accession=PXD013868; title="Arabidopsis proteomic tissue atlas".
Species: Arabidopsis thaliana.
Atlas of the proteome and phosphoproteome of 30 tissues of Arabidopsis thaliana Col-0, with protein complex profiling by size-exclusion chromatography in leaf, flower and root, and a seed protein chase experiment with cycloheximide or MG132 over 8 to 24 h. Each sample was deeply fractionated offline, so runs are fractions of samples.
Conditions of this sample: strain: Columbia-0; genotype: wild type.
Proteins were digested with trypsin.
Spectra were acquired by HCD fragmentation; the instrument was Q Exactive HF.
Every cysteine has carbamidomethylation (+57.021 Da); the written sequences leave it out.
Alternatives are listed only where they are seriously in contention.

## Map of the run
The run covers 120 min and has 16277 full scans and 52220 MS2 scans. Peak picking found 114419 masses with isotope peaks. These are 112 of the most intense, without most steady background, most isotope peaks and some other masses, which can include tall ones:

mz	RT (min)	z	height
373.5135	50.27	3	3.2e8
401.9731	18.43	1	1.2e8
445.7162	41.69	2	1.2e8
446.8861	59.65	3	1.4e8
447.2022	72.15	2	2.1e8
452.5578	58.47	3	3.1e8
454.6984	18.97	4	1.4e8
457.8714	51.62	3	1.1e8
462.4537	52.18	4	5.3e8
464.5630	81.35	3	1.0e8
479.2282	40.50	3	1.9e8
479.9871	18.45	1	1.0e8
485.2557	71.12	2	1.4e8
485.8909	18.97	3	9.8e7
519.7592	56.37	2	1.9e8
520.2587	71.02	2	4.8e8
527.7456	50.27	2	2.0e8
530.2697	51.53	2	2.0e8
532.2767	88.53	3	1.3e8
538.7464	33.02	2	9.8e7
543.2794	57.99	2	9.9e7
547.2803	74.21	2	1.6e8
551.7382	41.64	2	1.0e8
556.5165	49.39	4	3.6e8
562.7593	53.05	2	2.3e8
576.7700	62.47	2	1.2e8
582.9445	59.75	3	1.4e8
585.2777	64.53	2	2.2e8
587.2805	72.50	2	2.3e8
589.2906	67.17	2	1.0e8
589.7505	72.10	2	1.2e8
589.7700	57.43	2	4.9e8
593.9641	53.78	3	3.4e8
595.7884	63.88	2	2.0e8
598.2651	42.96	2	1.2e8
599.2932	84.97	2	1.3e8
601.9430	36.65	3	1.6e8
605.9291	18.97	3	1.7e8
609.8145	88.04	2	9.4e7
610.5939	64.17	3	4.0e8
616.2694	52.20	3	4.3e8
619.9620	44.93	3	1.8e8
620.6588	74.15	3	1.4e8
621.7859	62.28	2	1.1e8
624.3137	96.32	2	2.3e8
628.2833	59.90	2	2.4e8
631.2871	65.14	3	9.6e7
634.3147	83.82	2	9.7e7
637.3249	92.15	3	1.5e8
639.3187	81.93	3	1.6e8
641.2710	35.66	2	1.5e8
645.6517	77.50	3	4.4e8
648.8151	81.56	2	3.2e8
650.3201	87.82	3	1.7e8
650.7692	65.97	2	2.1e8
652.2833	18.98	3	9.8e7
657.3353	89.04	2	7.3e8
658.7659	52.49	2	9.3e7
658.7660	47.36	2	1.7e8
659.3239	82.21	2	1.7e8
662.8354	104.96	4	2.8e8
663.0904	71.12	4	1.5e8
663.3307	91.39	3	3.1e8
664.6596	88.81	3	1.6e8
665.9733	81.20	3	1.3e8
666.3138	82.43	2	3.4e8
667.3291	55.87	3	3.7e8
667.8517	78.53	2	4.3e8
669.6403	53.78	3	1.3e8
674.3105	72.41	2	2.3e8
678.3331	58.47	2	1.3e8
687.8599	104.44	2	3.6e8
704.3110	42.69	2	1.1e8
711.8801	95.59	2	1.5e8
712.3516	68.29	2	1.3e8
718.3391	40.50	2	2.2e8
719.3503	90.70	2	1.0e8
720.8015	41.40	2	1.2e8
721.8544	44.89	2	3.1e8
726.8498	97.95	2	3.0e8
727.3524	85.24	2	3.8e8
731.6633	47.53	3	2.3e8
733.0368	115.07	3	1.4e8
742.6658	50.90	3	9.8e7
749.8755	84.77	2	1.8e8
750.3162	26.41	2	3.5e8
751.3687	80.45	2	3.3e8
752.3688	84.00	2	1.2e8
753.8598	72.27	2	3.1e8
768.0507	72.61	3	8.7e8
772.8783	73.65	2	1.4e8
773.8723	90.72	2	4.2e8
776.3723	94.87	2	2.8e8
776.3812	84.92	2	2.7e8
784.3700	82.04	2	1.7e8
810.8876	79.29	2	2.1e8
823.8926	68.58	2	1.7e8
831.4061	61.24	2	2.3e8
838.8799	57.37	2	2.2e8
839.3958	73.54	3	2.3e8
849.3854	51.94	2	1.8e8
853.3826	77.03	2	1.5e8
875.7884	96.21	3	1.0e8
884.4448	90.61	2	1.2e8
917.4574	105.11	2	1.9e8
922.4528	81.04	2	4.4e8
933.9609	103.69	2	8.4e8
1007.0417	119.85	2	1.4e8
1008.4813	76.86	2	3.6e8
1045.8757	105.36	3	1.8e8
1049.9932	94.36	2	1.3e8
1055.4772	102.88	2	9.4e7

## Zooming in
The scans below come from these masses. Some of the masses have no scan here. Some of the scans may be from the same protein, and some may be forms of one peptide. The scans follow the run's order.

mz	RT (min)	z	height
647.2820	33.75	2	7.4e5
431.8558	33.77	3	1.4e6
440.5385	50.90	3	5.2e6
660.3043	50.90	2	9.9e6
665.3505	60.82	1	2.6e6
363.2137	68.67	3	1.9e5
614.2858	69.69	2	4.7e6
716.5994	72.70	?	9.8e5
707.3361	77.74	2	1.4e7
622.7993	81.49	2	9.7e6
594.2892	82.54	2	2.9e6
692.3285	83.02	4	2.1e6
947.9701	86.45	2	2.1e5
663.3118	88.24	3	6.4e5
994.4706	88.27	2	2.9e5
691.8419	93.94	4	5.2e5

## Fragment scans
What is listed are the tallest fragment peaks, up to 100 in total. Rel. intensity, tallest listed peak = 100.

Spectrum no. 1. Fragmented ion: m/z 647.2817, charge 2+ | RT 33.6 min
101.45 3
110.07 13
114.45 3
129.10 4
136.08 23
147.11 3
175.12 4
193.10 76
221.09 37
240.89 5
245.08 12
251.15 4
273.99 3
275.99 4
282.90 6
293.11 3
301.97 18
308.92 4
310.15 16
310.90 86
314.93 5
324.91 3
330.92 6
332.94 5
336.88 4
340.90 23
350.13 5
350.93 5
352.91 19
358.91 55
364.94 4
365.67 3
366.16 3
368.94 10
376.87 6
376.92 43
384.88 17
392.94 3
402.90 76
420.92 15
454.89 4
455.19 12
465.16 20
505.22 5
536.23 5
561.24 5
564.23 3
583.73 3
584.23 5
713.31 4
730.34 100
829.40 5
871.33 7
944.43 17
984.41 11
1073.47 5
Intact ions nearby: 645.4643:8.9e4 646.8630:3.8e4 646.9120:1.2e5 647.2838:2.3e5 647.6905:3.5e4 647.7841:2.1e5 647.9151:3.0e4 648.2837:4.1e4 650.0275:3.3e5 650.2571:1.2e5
Peak assignments: y1-H2O+ 129.10, imm. Y 136.08, y1+ 147.11, a2+ 193.10, b2+ 221.09, b3+ 350.13, y6++ 365.67, int(PQND) 455.19, b4+ 465.16, y4+ 505.22, a5+ 536.23, b5+ 564.23, y6-NH3+ 713.31, y6+ 730.34, y7+ 829.40, y8+ 944.43, y9+ 1073.47
Top hit: GYEDVPQNDEK
Conf.: 0.99
Competing matches: -
Protein: Probable cysteine protease RD21C (RD21C, Q9LT78)

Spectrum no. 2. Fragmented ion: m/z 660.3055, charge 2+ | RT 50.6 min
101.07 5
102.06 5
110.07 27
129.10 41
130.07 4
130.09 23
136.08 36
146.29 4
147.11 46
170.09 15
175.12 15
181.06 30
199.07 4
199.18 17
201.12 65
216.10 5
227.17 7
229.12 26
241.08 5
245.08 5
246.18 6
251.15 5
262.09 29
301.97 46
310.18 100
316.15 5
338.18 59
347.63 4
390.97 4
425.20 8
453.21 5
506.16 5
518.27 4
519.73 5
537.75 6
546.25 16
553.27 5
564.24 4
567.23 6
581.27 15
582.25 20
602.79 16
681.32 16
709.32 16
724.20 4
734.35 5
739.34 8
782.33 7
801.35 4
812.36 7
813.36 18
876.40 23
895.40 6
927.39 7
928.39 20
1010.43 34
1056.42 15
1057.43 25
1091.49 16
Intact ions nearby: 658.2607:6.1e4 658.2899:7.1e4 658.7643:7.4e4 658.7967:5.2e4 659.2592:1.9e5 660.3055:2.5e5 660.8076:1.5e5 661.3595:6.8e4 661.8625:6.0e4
Peak assignments: imm. Q 101.07, imm. H 110.07, y1-H2O+ 129.10, y1-NH3+ 130.09, imm. Y 136.08, y1+ 147.11, a2+ 201.12, int(SQ) 216.10, b2+ 229.12, y2+ 310.18, b3+ 316.15, y3+ 425.20, y8++ 546.25, a5+ 553.27, b5-NH3+ 564.24, int(HQWD) 567.23, b5+ 581.27, y9++ 602.79, b6+ 709.32, y5+ 739.34, y6+ 876.40, b7+ 895.40, b8+ 1010.43, y8+ 1091.49
Top hit: DLSQHQWDYK
Conf.: 0.99
Competing matches: -
Protein: Beta-galactosidase 7 (BGAL7, Q9SCV5)

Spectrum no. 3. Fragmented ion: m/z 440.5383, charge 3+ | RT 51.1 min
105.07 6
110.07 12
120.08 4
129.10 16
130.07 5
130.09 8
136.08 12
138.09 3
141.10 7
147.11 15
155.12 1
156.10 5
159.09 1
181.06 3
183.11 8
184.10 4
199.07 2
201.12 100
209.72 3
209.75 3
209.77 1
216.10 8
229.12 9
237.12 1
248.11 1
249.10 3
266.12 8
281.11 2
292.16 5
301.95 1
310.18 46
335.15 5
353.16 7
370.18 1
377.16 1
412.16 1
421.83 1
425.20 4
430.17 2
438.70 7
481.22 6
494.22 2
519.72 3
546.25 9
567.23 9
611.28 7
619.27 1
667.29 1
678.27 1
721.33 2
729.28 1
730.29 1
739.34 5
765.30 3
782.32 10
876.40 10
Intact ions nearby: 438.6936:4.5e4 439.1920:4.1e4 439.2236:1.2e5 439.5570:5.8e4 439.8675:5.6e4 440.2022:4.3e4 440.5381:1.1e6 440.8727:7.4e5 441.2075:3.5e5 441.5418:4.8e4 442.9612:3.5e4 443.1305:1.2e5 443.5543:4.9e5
The same neutral mass as scan 2, at another charge. Shared peaks include scan 2's b2+, y1+, y2+, y3+, y5+, y6+ and y8++.
Peak assignments: imm. H 110.07, y1-H2O+ 129.10, y1-NH3+ 130.09, imm. Y 136.08, y1+ 147.11, imm. W 159.09, a2+ 201.12, int(SQ) 216.10, b2+ 229.12, int(QH) 266.12, y2-H2O+ 292.16, y2+ 310.18, int(SQH-H2O) 335.15, int(SQH) 353.16, y3+ 425.20, int(QWD) 430.17, y6++ 438.70, int(SQHQ) 481.22, y7-NH3++ 494.22, y8++ 546.25, int(HQWD) 567.23, y4+ 611.28, y5-H2O+ 721.33, y5+ 739.34, y6+ 876.40
Top hit: DLSQHQWDYK
Conf.: 0.99
Competing matches: -
Protein: Beta-galactosidase 7 (BGAL7, Q9SCV5)

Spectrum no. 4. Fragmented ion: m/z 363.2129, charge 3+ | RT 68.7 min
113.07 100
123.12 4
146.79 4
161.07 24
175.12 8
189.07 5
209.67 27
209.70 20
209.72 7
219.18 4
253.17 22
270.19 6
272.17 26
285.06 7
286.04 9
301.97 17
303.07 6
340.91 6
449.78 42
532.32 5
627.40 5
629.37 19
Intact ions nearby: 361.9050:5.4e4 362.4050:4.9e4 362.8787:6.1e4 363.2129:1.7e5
Peak assignments: no ion series assigned
Top hit: no peptide assigned

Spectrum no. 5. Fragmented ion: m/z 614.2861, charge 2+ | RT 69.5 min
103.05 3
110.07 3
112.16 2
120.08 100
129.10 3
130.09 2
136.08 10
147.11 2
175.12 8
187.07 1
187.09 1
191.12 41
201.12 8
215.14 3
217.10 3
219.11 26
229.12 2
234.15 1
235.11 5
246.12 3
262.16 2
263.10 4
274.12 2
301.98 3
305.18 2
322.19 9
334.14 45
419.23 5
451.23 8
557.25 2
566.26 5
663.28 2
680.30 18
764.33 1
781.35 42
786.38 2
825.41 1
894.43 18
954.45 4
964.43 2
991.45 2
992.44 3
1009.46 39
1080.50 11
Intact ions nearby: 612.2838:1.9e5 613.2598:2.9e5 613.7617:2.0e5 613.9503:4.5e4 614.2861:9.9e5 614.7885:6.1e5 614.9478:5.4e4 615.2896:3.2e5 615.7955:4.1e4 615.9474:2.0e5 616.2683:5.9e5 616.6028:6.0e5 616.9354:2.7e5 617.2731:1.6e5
Peak assignments: imm. F 120.08, y1+ 175.12, int(AD) 187.07, a2+ 191.12, int(DL-CO) 201.12, int(LT) 215.14, b2+ 219.11, int(DL) 229.12, y2+ 322.19, b3+ 334.14, y3+ 451.23, y4+ 566.26, y5-NH3+ 663.28, y5+ 680.30, y6+ 781.35, y7+ 894.43, y8-H2O+ 991.45, y8+ 1009.46, y9+ 1080.50
Top hit: FADLTNDEFR
Conf.: 0.99
Competing matches: -
Protein: Probable cysteine protease RD21C (RD21C, Q9LT78) (or a close relative)

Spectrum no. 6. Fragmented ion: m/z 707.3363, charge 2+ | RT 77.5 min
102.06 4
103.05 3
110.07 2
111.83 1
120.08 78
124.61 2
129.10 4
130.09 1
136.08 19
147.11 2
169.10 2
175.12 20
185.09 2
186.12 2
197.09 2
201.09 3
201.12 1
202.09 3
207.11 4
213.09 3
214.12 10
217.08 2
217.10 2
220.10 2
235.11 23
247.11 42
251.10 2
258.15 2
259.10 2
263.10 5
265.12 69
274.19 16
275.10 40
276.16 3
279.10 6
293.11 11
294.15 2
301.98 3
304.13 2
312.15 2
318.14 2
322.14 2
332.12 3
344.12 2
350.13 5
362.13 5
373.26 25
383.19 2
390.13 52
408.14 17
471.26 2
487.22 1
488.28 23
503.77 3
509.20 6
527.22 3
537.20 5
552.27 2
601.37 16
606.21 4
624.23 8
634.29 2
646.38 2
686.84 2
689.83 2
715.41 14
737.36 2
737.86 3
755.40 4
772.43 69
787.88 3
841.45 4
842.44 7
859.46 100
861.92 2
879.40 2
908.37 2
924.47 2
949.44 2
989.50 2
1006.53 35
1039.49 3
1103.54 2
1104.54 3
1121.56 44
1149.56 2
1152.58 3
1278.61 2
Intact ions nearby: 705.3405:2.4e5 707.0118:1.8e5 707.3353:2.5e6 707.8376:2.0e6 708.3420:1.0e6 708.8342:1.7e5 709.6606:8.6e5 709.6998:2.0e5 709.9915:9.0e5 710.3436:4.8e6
Peak assignments: a1+ 102.06, imm. F 120.08, imm. Y 136.08, y1+ 175.12, int(FS-CO) 207.11, int(FS-H2O) 217.10, int(FS) 235.11, int(YD-CO) 251.10, int(SGN) 259.10, int(DF) 263.10, a2+ 265.12, y2+ 274.19, b2-H2O+ 275.10, int(YD) 279.10, b2+ 293.11, int(DFS-H2O) 332.12, int(DFS) 350.13, y3+ 373.26, b3-H2O+ 390.13, b3+ 408.14, y4-NH3+ 471.26, y4+ 488.28, y9++ 503.77, b4-H2O+ 537.20, y10-H2O++ 552.27, y5+ 601.37, b5-H2O+ 624.23, y6+ 715.41, y7-NH3+ 755.40, y7+ 772.43, y8-H2O+ 841.45, y8-NH3+ 842.44, y8+ 859.46, b8-H2O+ 908.37, y9-NH3+ 989.50, y9+ 1006.53, y10-H2O+ 1103.54, y10-NH3+ 1104.54, y10+ 1121.56
Top hit: EYDFSGNLDVVR
Conf.: 0.99
Competing matches: -
Protein: Beta-galactosidase 7 (BGAL7, Q9SCV5)

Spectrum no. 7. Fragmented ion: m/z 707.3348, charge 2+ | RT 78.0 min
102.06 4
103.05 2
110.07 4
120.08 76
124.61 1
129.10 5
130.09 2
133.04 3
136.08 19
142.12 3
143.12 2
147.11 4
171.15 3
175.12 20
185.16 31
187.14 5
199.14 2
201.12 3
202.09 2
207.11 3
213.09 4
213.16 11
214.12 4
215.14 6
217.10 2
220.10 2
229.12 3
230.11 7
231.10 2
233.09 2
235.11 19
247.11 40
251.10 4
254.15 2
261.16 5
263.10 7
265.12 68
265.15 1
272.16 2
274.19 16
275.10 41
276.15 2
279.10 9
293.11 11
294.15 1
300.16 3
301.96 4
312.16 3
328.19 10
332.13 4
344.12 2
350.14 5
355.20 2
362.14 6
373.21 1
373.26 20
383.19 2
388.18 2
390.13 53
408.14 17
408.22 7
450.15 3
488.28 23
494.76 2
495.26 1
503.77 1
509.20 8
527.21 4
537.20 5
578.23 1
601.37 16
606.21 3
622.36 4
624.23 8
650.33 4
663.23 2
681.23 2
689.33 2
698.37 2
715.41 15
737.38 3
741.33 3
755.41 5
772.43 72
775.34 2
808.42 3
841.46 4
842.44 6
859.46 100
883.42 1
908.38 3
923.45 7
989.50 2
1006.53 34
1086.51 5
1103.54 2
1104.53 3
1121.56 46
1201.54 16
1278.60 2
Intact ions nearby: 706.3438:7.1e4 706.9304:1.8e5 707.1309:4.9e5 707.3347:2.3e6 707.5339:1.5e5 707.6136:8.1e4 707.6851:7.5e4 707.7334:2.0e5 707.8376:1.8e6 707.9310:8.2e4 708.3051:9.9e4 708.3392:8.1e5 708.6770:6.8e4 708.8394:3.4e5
Same precursor as scan 6. Recurring here: that scan's y4+, y5+, y6+, y7+, y8+, y9+, y9++ and y10+.
Peak assignments: a1+ 102.06, imm. F 120.08, imm. Y 136.08, int(VV-CO) 171.15, y1+ 175.12, int(VV) 199.14, int(LD-CO) 201.12, int(FS-CO) 207.11, int(FS-H2O) 217.10, int(LD) 229.12, int(FS) 235.11, int(YD-CO) 251.10, int(DF) 263.10, a2+ 265.12, y2+ 274.19, b2-H2O+ 275.10, int(YD) 279.10, b2+ 293.11, int(LDV) 328.19, int(DFS-H2O) 332.13, int(DFS) 350.14, y3+ 373.26, b3-H2O+ 390.13, b3+ 408.14, y4+ 488.28, y9-H2O++ 494.76, y9-NH3++ 495.26, y9++ 503.77, b4-H2O+ 537.20, y5+ 601.37, b5-H2O+ 624.23, y6+ 715.41, y7-NH3+ 755.41, y7+ 772.43, y8-H2O+ 841.46, y8-NH3+ 842.44, y8+ 859.46, b8-H2O+ 908.38, y9-NH3+ 989.50, y9+ 1006.53, y10-H2O+ 1103.54, y10-NH3+ 1104.53, y10+ 1121.56
Top hit: EYDFSGNLDVVR
Conf.: 0.99
Competing matches: -
Protein: Beta-galactosidase 7 (BGAL7, Q9SCV5)

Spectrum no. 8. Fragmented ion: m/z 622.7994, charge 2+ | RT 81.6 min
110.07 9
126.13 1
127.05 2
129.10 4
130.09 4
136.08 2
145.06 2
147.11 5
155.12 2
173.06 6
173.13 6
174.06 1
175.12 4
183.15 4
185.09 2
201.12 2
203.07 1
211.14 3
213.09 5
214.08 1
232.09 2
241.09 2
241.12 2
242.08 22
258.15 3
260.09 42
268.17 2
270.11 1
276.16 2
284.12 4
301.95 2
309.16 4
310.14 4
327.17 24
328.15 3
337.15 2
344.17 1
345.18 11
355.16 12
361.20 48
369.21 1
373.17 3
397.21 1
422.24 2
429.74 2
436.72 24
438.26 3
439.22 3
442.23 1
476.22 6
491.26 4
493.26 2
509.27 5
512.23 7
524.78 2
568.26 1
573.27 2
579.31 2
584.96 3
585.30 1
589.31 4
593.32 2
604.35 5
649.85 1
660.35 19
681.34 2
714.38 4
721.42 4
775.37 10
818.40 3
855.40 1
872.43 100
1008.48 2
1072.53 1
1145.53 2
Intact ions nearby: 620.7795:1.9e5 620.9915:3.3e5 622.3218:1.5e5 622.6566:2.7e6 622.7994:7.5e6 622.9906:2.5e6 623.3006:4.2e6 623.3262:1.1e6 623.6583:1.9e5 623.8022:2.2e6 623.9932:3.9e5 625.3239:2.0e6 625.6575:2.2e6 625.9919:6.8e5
Peak assignments: a2+ 145.06, b2+ 173.06, int(SL-CO) 173.13, y1+ 175.12, int(LP-CO) 183.15, int(PD-CO) 185.09, int(SL) 201.12, int(DS) 203.07, int(LP) 211.14, int(PD) 213.09, a3+ 232.09, b3-H2O+ 242.08, b3+ 260.09, int(PDA) 284.12, y2-NH3+ 344.17, a4+ 345.18, b4-H2O+ 355.16, y2+ 361.20, b4+ 373.17, int(LPDA) 397.21, y7++ 436.72, y3+ 476.22, y8++ 493.26, int(PDAID) 512.23, y4+ 589.31, y5+ 660.35, y6+ 775.37, y7-NH3+ 855.40, y7+ 872.43
Top hit: GDSLPDAIDWR
Conf.: 0.99
Competing matches: -
Protein: Probable cysteine protease RD21C (RD21C, Q9LT78)

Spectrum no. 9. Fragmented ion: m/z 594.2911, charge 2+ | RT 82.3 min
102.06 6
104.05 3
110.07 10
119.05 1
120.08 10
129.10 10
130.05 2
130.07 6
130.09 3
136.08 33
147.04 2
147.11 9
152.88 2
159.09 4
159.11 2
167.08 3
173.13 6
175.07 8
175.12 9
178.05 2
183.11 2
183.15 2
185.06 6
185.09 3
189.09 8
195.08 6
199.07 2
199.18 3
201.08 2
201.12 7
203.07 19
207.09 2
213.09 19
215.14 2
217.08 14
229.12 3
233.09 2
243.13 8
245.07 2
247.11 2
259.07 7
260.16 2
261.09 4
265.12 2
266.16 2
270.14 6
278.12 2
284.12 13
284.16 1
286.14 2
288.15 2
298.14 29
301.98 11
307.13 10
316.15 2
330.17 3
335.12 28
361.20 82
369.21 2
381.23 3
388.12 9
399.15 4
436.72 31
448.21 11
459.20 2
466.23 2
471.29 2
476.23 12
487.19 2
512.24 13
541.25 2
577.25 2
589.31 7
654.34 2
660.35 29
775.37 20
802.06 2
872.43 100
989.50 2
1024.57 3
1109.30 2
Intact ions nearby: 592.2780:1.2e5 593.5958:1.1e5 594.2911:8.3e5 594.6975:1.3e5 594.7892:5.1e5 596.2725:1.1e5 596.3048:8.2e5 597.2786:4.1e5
Compared with scan 8, this peptide measures about 57.02 Da lighter. Shared peaks include scan 8's y1+, y2+, y3+, y4+, y5+, y6+, y7+ and y7++. Shifted by that mass: scan 8's b3+ to 203.07 (b2+ here), b4+ to 316.15 (b3+ here).
Peak assignments: imm. W 159.09, int(SL-CO) 173.13, a2+ 175.07, y1+ 175.12, int(SL-H2O) 183.11, b2-H2O+ 185.06, int(PD-CO) 185.09, int(SL) 201.12, b2+ 203.07, int(PD) 213.09, int(ID) 229.12, int(PDA) 284.12, a3+ 288.15, b3-H2O+ 298.14, b3+ 316.15, y2+ 361.20, y7++ 436.72, y3-NH3+ 459.20, y3+ 476.23, int(PDAID) 512.24, y4+ 589.31, y5+ 660.35, y6+ 775.37, y7+ 872.43
Top hit: DSLPDAIDWR
Conf.: 0.99
Competing matches: -
Protein: Probable cysteine protease RD21C (RD21C, Q9LT78)

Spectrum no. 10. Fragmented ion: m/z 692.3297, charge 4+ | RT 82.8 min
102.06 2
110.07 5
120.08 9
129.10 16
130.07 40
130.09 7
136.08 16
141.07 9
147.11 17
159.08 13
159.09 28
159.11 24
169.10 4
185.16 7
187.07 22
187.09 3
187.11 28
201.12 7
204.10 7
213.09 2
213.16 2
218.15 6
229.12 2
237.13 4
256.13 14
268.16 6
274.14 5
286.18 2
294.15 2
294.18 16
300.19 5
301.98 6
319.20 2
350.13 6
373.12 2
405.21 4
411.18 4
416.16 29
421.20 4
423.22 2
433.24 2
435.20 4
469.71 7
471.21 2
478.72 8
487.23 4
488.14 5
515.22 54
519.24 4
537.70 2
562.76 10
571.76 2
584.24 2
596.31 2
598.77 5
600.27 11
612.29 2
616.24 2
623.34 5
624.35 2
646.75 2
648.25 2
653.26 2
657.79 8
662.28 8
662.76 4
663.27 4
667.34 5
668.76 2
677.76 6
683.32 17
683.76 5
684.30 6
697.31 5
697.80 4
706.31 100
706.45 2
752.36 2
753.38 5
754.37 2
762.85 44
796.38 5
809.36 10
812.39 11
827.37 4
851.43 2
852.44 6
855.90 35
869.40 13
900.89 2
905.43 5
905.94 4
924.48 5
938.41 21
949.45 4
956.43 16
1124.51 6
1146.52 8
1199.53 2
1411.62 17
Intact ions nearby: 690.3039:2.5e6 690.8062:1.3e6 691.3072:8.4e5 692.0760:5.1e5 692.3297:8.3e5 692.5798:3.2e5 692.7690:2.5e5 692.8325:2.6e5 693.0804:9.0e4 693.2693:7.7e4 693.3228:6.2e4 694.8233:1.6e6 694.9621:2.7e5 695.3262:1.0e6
Peak assignments: imm. E 102.06, imm. H 110.07, y1-H2O+ 129.10, y1-NH3+ 130.09, imm. Y 136.08, y1+ 147.11, imm. W 159.09, int(SV-CO) 159.11, int(PA) 169.10, int(VL-CO) 185.16, int(SV) 187.11, y2-NH3+ 201.12, int(PD) 213.09, int(VL) 213.16, y2+ 218.15, int(HV) 237.13, int(SVS-H2O) 256.13, int(VPA) 268.16, int(SVS) 274.14, int(VSV) 286.18, int(SVL) 300.19, y3+ 319.20, int(PDC) 373.12, b3+ 416.16, y4+ 433.24, b7++ 435.20, b8-H2O++ 469.71, y12+++ 471.21, b8++ 478.72, a4+ 487.23, int(PDCD) 488.14, b4+ 515.22, b9-H2O++ 519.24, b10-H2O++ 562.76, b10++ 571.76, y5+ 596.31, y10++ 600.27, b5+ 612.29, int(PDCDK) 616.24, y11++ 657.79, y6+ 667.34, b6+ 683.32, y12-H2O++ 697.31, y12-NH3++ 697.80, y12++ 706.31, y13++ 762.85, y7+ 796.38, y14++ 812.39, y15++ 855.90, b7+ 869.40, y16++ 905.43, y8+ 924.48, b8-H2O+ 938.41, b8+ 956.43, b10-H2O+ 1124.51, y10+ 1199.53, y12+ 1411.62
Top hit: DYHVPAWSVSVLPDCDKEAYNTAK selected as M+1
Conf.: 0.99
Competing matches: -
Protein: Beta-galactosidase 7 (BGAL7, Q9SCV5)

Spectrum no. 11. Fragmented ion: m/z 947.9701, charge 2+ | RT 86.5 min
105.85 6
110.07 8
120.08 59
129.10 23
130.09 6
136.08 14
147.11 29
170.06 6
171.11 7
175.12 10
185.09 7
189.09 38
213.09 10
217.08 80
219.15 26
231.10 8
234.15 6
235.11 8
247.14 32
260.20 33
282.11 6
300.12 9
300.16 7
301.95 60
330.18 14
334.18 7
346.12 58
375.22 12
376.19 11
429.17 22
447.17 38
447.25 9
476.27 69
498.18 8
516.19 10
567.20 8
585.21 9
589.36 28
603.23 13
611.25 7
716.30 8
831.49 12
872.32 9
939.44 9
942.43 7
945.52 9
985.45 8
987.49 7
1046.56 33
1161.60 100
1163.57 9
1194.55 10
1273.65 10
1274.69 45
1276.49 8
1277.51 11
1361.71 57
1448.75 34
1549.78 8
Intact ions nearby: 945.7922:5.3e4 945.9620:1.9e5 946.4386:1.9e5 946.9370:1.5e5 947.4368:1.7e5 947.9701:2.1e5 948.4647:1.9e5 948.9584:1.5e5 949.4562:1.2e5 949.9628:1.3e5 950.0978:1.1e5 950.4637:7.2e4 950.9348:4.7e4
Peak assignments: y1-H2O+ 129.10, y1-NH3+ 130.09, y1+ 147.11, a2+ 189.09, int(ET-H2O) 213.09, b2+ 217.08, int(ET) 231.10, y2+ 260.20, b3+ 346.12, y3+ 375.22, b4-H2O+ 429.17, b4+ 447.17, y4+ 476.27, b5-H2O+ 516.19, y5+ 589.36, b6-H2O+ 603.23, b7-H2O+ 716.30, y7+ 831.49, precursor-NH3++ 939.44, y8+ 945.52, y9+ 1046.56, y10+ 1161.60, y11+ 1274.69, y12+ 1361.71, y13+ 1448.75, y14+ 1549.78
Top hit: SEETSSIDTNELITDLK
Conf.: 0.90
Competing matches: -
Protein: Protein CURVATURE THYLAKOID 1A, chloroplastic (CURT1A, O04616)

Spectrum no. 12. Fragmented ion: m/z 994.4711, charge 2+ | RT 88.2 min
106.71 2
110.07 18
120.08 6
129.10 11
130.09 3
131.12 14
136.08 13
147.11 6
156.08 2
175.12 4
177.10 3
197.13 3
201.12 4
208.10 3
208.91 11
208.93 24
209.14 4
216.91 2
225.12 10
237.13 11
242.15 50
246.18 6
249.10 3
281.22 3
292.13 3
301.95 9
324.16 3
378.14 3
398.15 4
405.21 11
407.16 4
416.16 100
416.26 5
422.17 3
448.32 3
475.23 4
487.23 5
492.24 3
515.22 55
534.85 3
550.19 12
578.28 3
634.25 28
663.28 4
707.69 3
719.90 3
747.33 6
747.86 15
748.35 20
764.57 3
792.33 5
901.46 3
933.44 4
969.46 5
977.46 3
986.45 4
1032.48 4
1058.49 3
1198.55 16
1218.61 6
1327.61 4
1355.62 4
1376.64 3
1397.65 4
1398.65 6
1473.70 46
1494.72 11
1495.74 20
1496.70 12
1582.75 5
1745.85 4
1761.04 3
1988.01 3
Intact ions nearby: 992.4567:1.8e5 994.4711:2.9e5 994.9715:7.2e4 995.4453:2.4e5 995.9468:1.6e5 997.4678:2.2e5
Peak assignments: imm. H 110.07, y1-H2O+ 129.10, y1-NH3+ 130.09, imm. Y 136.08, y1+ 147.11, int(VP) 197.13, int(HV-CO) 209.14, int(HV) 237.13, b3-H2O+ 398.15, b3+ 416.16, y3+ 422.17, a4+ 487.23, b4+ 515.22, y5+ 634.25, y6+ 747.33, y8+ 933.44, y12+ 1376.64, y13+ 1473.70
Top hit: DYHVPAWSVSVLPDCDK
Conf.: 0.90
Competing matches: -
Protein: Beta-galactosidase 7 (BGAL7, Q9SCV5)

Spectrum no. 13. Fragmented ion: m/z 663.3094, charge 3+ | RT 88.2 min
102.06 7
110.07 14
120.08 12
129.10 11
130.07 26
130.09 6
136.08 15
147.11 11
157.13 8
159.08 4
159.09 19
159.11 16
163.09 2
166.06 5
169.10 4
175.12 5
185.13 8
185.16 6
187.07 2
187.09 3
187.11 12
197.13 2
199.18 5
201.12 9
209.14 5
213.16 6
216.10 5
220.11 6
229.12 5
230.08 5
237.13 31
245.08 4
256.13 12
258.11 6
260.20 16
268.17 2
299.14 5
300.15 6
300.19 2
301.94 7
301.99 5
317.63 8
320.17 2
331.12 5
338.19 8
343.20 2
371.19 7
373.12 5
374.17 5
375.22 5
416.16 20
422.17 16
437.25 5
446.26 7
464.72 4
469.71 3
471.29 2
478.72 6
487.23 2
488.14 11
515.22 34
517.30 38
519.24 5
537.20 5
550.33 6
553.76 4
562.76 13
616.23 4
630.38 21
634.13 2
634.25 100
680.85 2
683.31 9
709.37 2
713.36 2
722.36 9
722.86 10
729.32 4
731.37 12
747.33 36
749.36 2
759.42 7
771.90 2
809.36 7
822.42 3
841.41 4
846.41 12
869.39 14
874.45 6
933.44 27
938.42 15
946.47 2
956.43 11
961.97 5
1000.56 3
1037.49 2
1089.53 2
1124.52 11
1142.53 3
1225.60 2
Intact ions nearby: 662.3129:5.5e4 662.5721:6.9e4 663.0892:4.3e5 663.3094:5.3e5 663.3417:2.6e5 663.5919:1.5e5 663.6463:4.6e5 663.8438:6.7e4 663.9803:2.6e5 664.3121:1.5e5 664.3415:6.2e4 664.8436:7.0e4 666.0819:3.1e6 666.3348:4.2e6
Same neutral mass as scan 12, in a different charge state and at about the same time. The peaks in common include that scan's b3+, b4+, y1+, y3+, y5+, y6+ and y8+.
Peak assignments: imm. H 110.07, y1-H2O+ 129.10, y1-NH3+ 130.09, imm. Y 136.08, y1+ 147.11, imm. W 159.09, int(SV-CO) 159.11, int(PA) 169.10, int(VL-CO) 185.16, int(SV) 187.11, int(VP) 197.13, int(HV-CO) 209.14, int(VL) 213.16, int(HV) 237.13, int(VPA) 268.17, int(SVL) 300.19, y5++ 317.63, int(PDC) 373.12, y6++ 374.17, b3+ 416.16, y3+ 422.17, b8-H2O++ 469.71, b8++ 478.72, int(PDCD) 488.14, b4+ 515.22, b9-H2O++ 519.24, y4+ 537.20, b10-H2O++ 562.76, y5-H2O+ 616.23, y5+ 634.25, b6+ 683.31, y6-H2O+ 729.32, y6+ 747.33, y7+ 846.41, b7+ 869.39, y8+ 933.44, b8-H2O+ 938.42, b8+ 956.43, b9-H2O+ 1037.49, b10-H2O+ 1124.52, b10+ 1142.53
Top hit: DYHVPAWSVSVLPDCDK
Conf.: 0.99
Competing matches: -
Protein: Beta-galactosidase 7 (BGAL7, Q9SCV5)

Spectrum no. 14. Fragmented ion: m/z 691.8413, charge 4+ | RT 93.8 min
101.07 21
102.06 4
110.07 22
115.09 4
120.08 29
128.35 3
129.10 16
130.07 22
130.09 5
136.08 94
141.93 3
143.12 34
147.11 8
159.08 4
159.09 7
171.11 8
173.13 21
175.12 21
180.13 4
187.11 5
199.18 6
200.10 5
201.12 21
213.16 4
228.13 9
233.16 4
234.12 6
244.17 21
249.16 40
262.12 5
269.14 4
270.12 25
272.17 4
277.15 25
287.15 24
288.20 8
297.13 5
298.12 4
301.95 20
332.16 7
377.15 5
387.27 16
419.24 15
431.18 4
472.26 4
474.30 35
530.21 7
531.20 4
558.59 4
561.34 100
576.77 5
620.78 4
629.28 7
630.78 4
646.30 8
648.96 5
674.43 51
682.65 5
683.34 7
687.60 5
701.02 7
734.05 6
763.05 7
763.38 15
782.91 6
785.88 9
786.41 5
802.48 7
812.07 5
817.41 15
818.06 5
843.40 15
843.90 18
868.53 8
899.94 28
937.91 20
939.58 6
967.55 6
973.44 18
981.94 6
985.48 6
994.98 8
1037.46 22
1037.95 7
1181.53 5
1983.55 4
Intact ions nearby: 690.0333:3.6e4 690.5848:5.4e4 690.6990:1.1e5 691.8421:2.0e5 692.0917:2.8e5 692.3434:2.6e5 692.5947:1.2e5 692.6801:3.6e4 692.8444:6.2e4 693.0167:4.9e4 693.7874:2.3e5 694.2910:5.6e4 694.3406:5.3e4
Peak assignments: a1+ 101.07, imm. E 102.06, imm. H 110.07, imm. Y 136.08, int(LG-CO) 143.12, imm. W 159.09, int(LG) 171.11, int(LS-CO) 173.13, y1+ 175.12, int(SV) 187.11, int(AQ) 200.10, int(LS) 201.12, int(VL) 213.16, y5-H2O++ 272.17, a2+ 287.15, y2+ 288.20, b2-H2O+ 297.13, b2-NH3+ 298.12, y3+ 387.27, y4+ 474.30, y5+ 561.34, b5-H2O+ 646.30, y6+ 674.43, precursor-NH3++++ 687.60, y19+++ 701.02, y20+++ 734.05, y21+++ 763.05, y21+++ isotope 763.38, y14++ 782.91, y7+ 802.48, y22+++ 817.41, y16-H2O++ 899.94, b16-NH3++ 937.91, b17-NH3++ 973.44, b17++ 981.94, y18-H2O++ 985.48, b18-NH3++ 1037.46
Top hit: QWYSVLGNHDYRGDAEAQLSSVLR
Conf.: 0.99
Competing matches: -
Protein: Purple acid phosphatase 17 (PAP17, Q9SCX8)

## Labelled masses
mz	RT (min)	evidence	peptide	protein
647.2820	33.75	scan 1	GYEDVPQNDEK	RD21C
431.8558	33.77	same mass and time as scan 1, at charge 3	GYEDVPQNDEK	RD21C
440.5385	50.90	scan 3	DLSQHQWDYK	BGAL7
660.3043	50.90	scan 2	DLSQHQWDYK	BGAL7
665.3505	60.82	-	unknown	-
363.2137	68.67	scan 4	unknown	-
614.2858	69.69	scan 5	FADLTNDEFR	RD21C (or a close relative)
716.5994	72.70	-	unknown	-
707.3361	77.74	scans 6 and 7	EYDFSGNLDVVR	BGAL7
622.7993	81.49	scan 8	GDSLPDAIDWR	RD21C
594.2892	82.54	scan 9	DSLPDAIDWR	RD21C
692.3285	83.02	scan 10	DYHVPAWSVSVLPDCDKEAYNTAK selected as M+1	BGAL7
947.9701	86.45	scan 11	SEETSSIDTNELITDLK	CURT1A
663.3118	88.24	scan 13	DYHVPAWSVSVLPDCDK	BGAL7
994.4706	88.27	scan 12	DYHVPAWSVSVLPDCDK	BGAL7
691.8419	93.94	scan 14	QWYSVLGNHDYRGDAEAQLSSVLR	PAP17

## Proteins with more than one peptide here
- Scans 1, 5, 8 and 9: 4 peptides of Probable cysteine protease RD21C (RD21C, Q9LT78). These scans cover residues 92-101, 126-136 and 240-250 of its 452 residues. 1 of the peptides could also come from a close relative.
- Scans 2, 3, 6, 7, 10, 12 and 13: 4 peptides of Beta-galactosidase 7 (BGAL7, Q9SCV5). These scans cover residues 89-100, 393-416 and 581-590 of its 826 residues.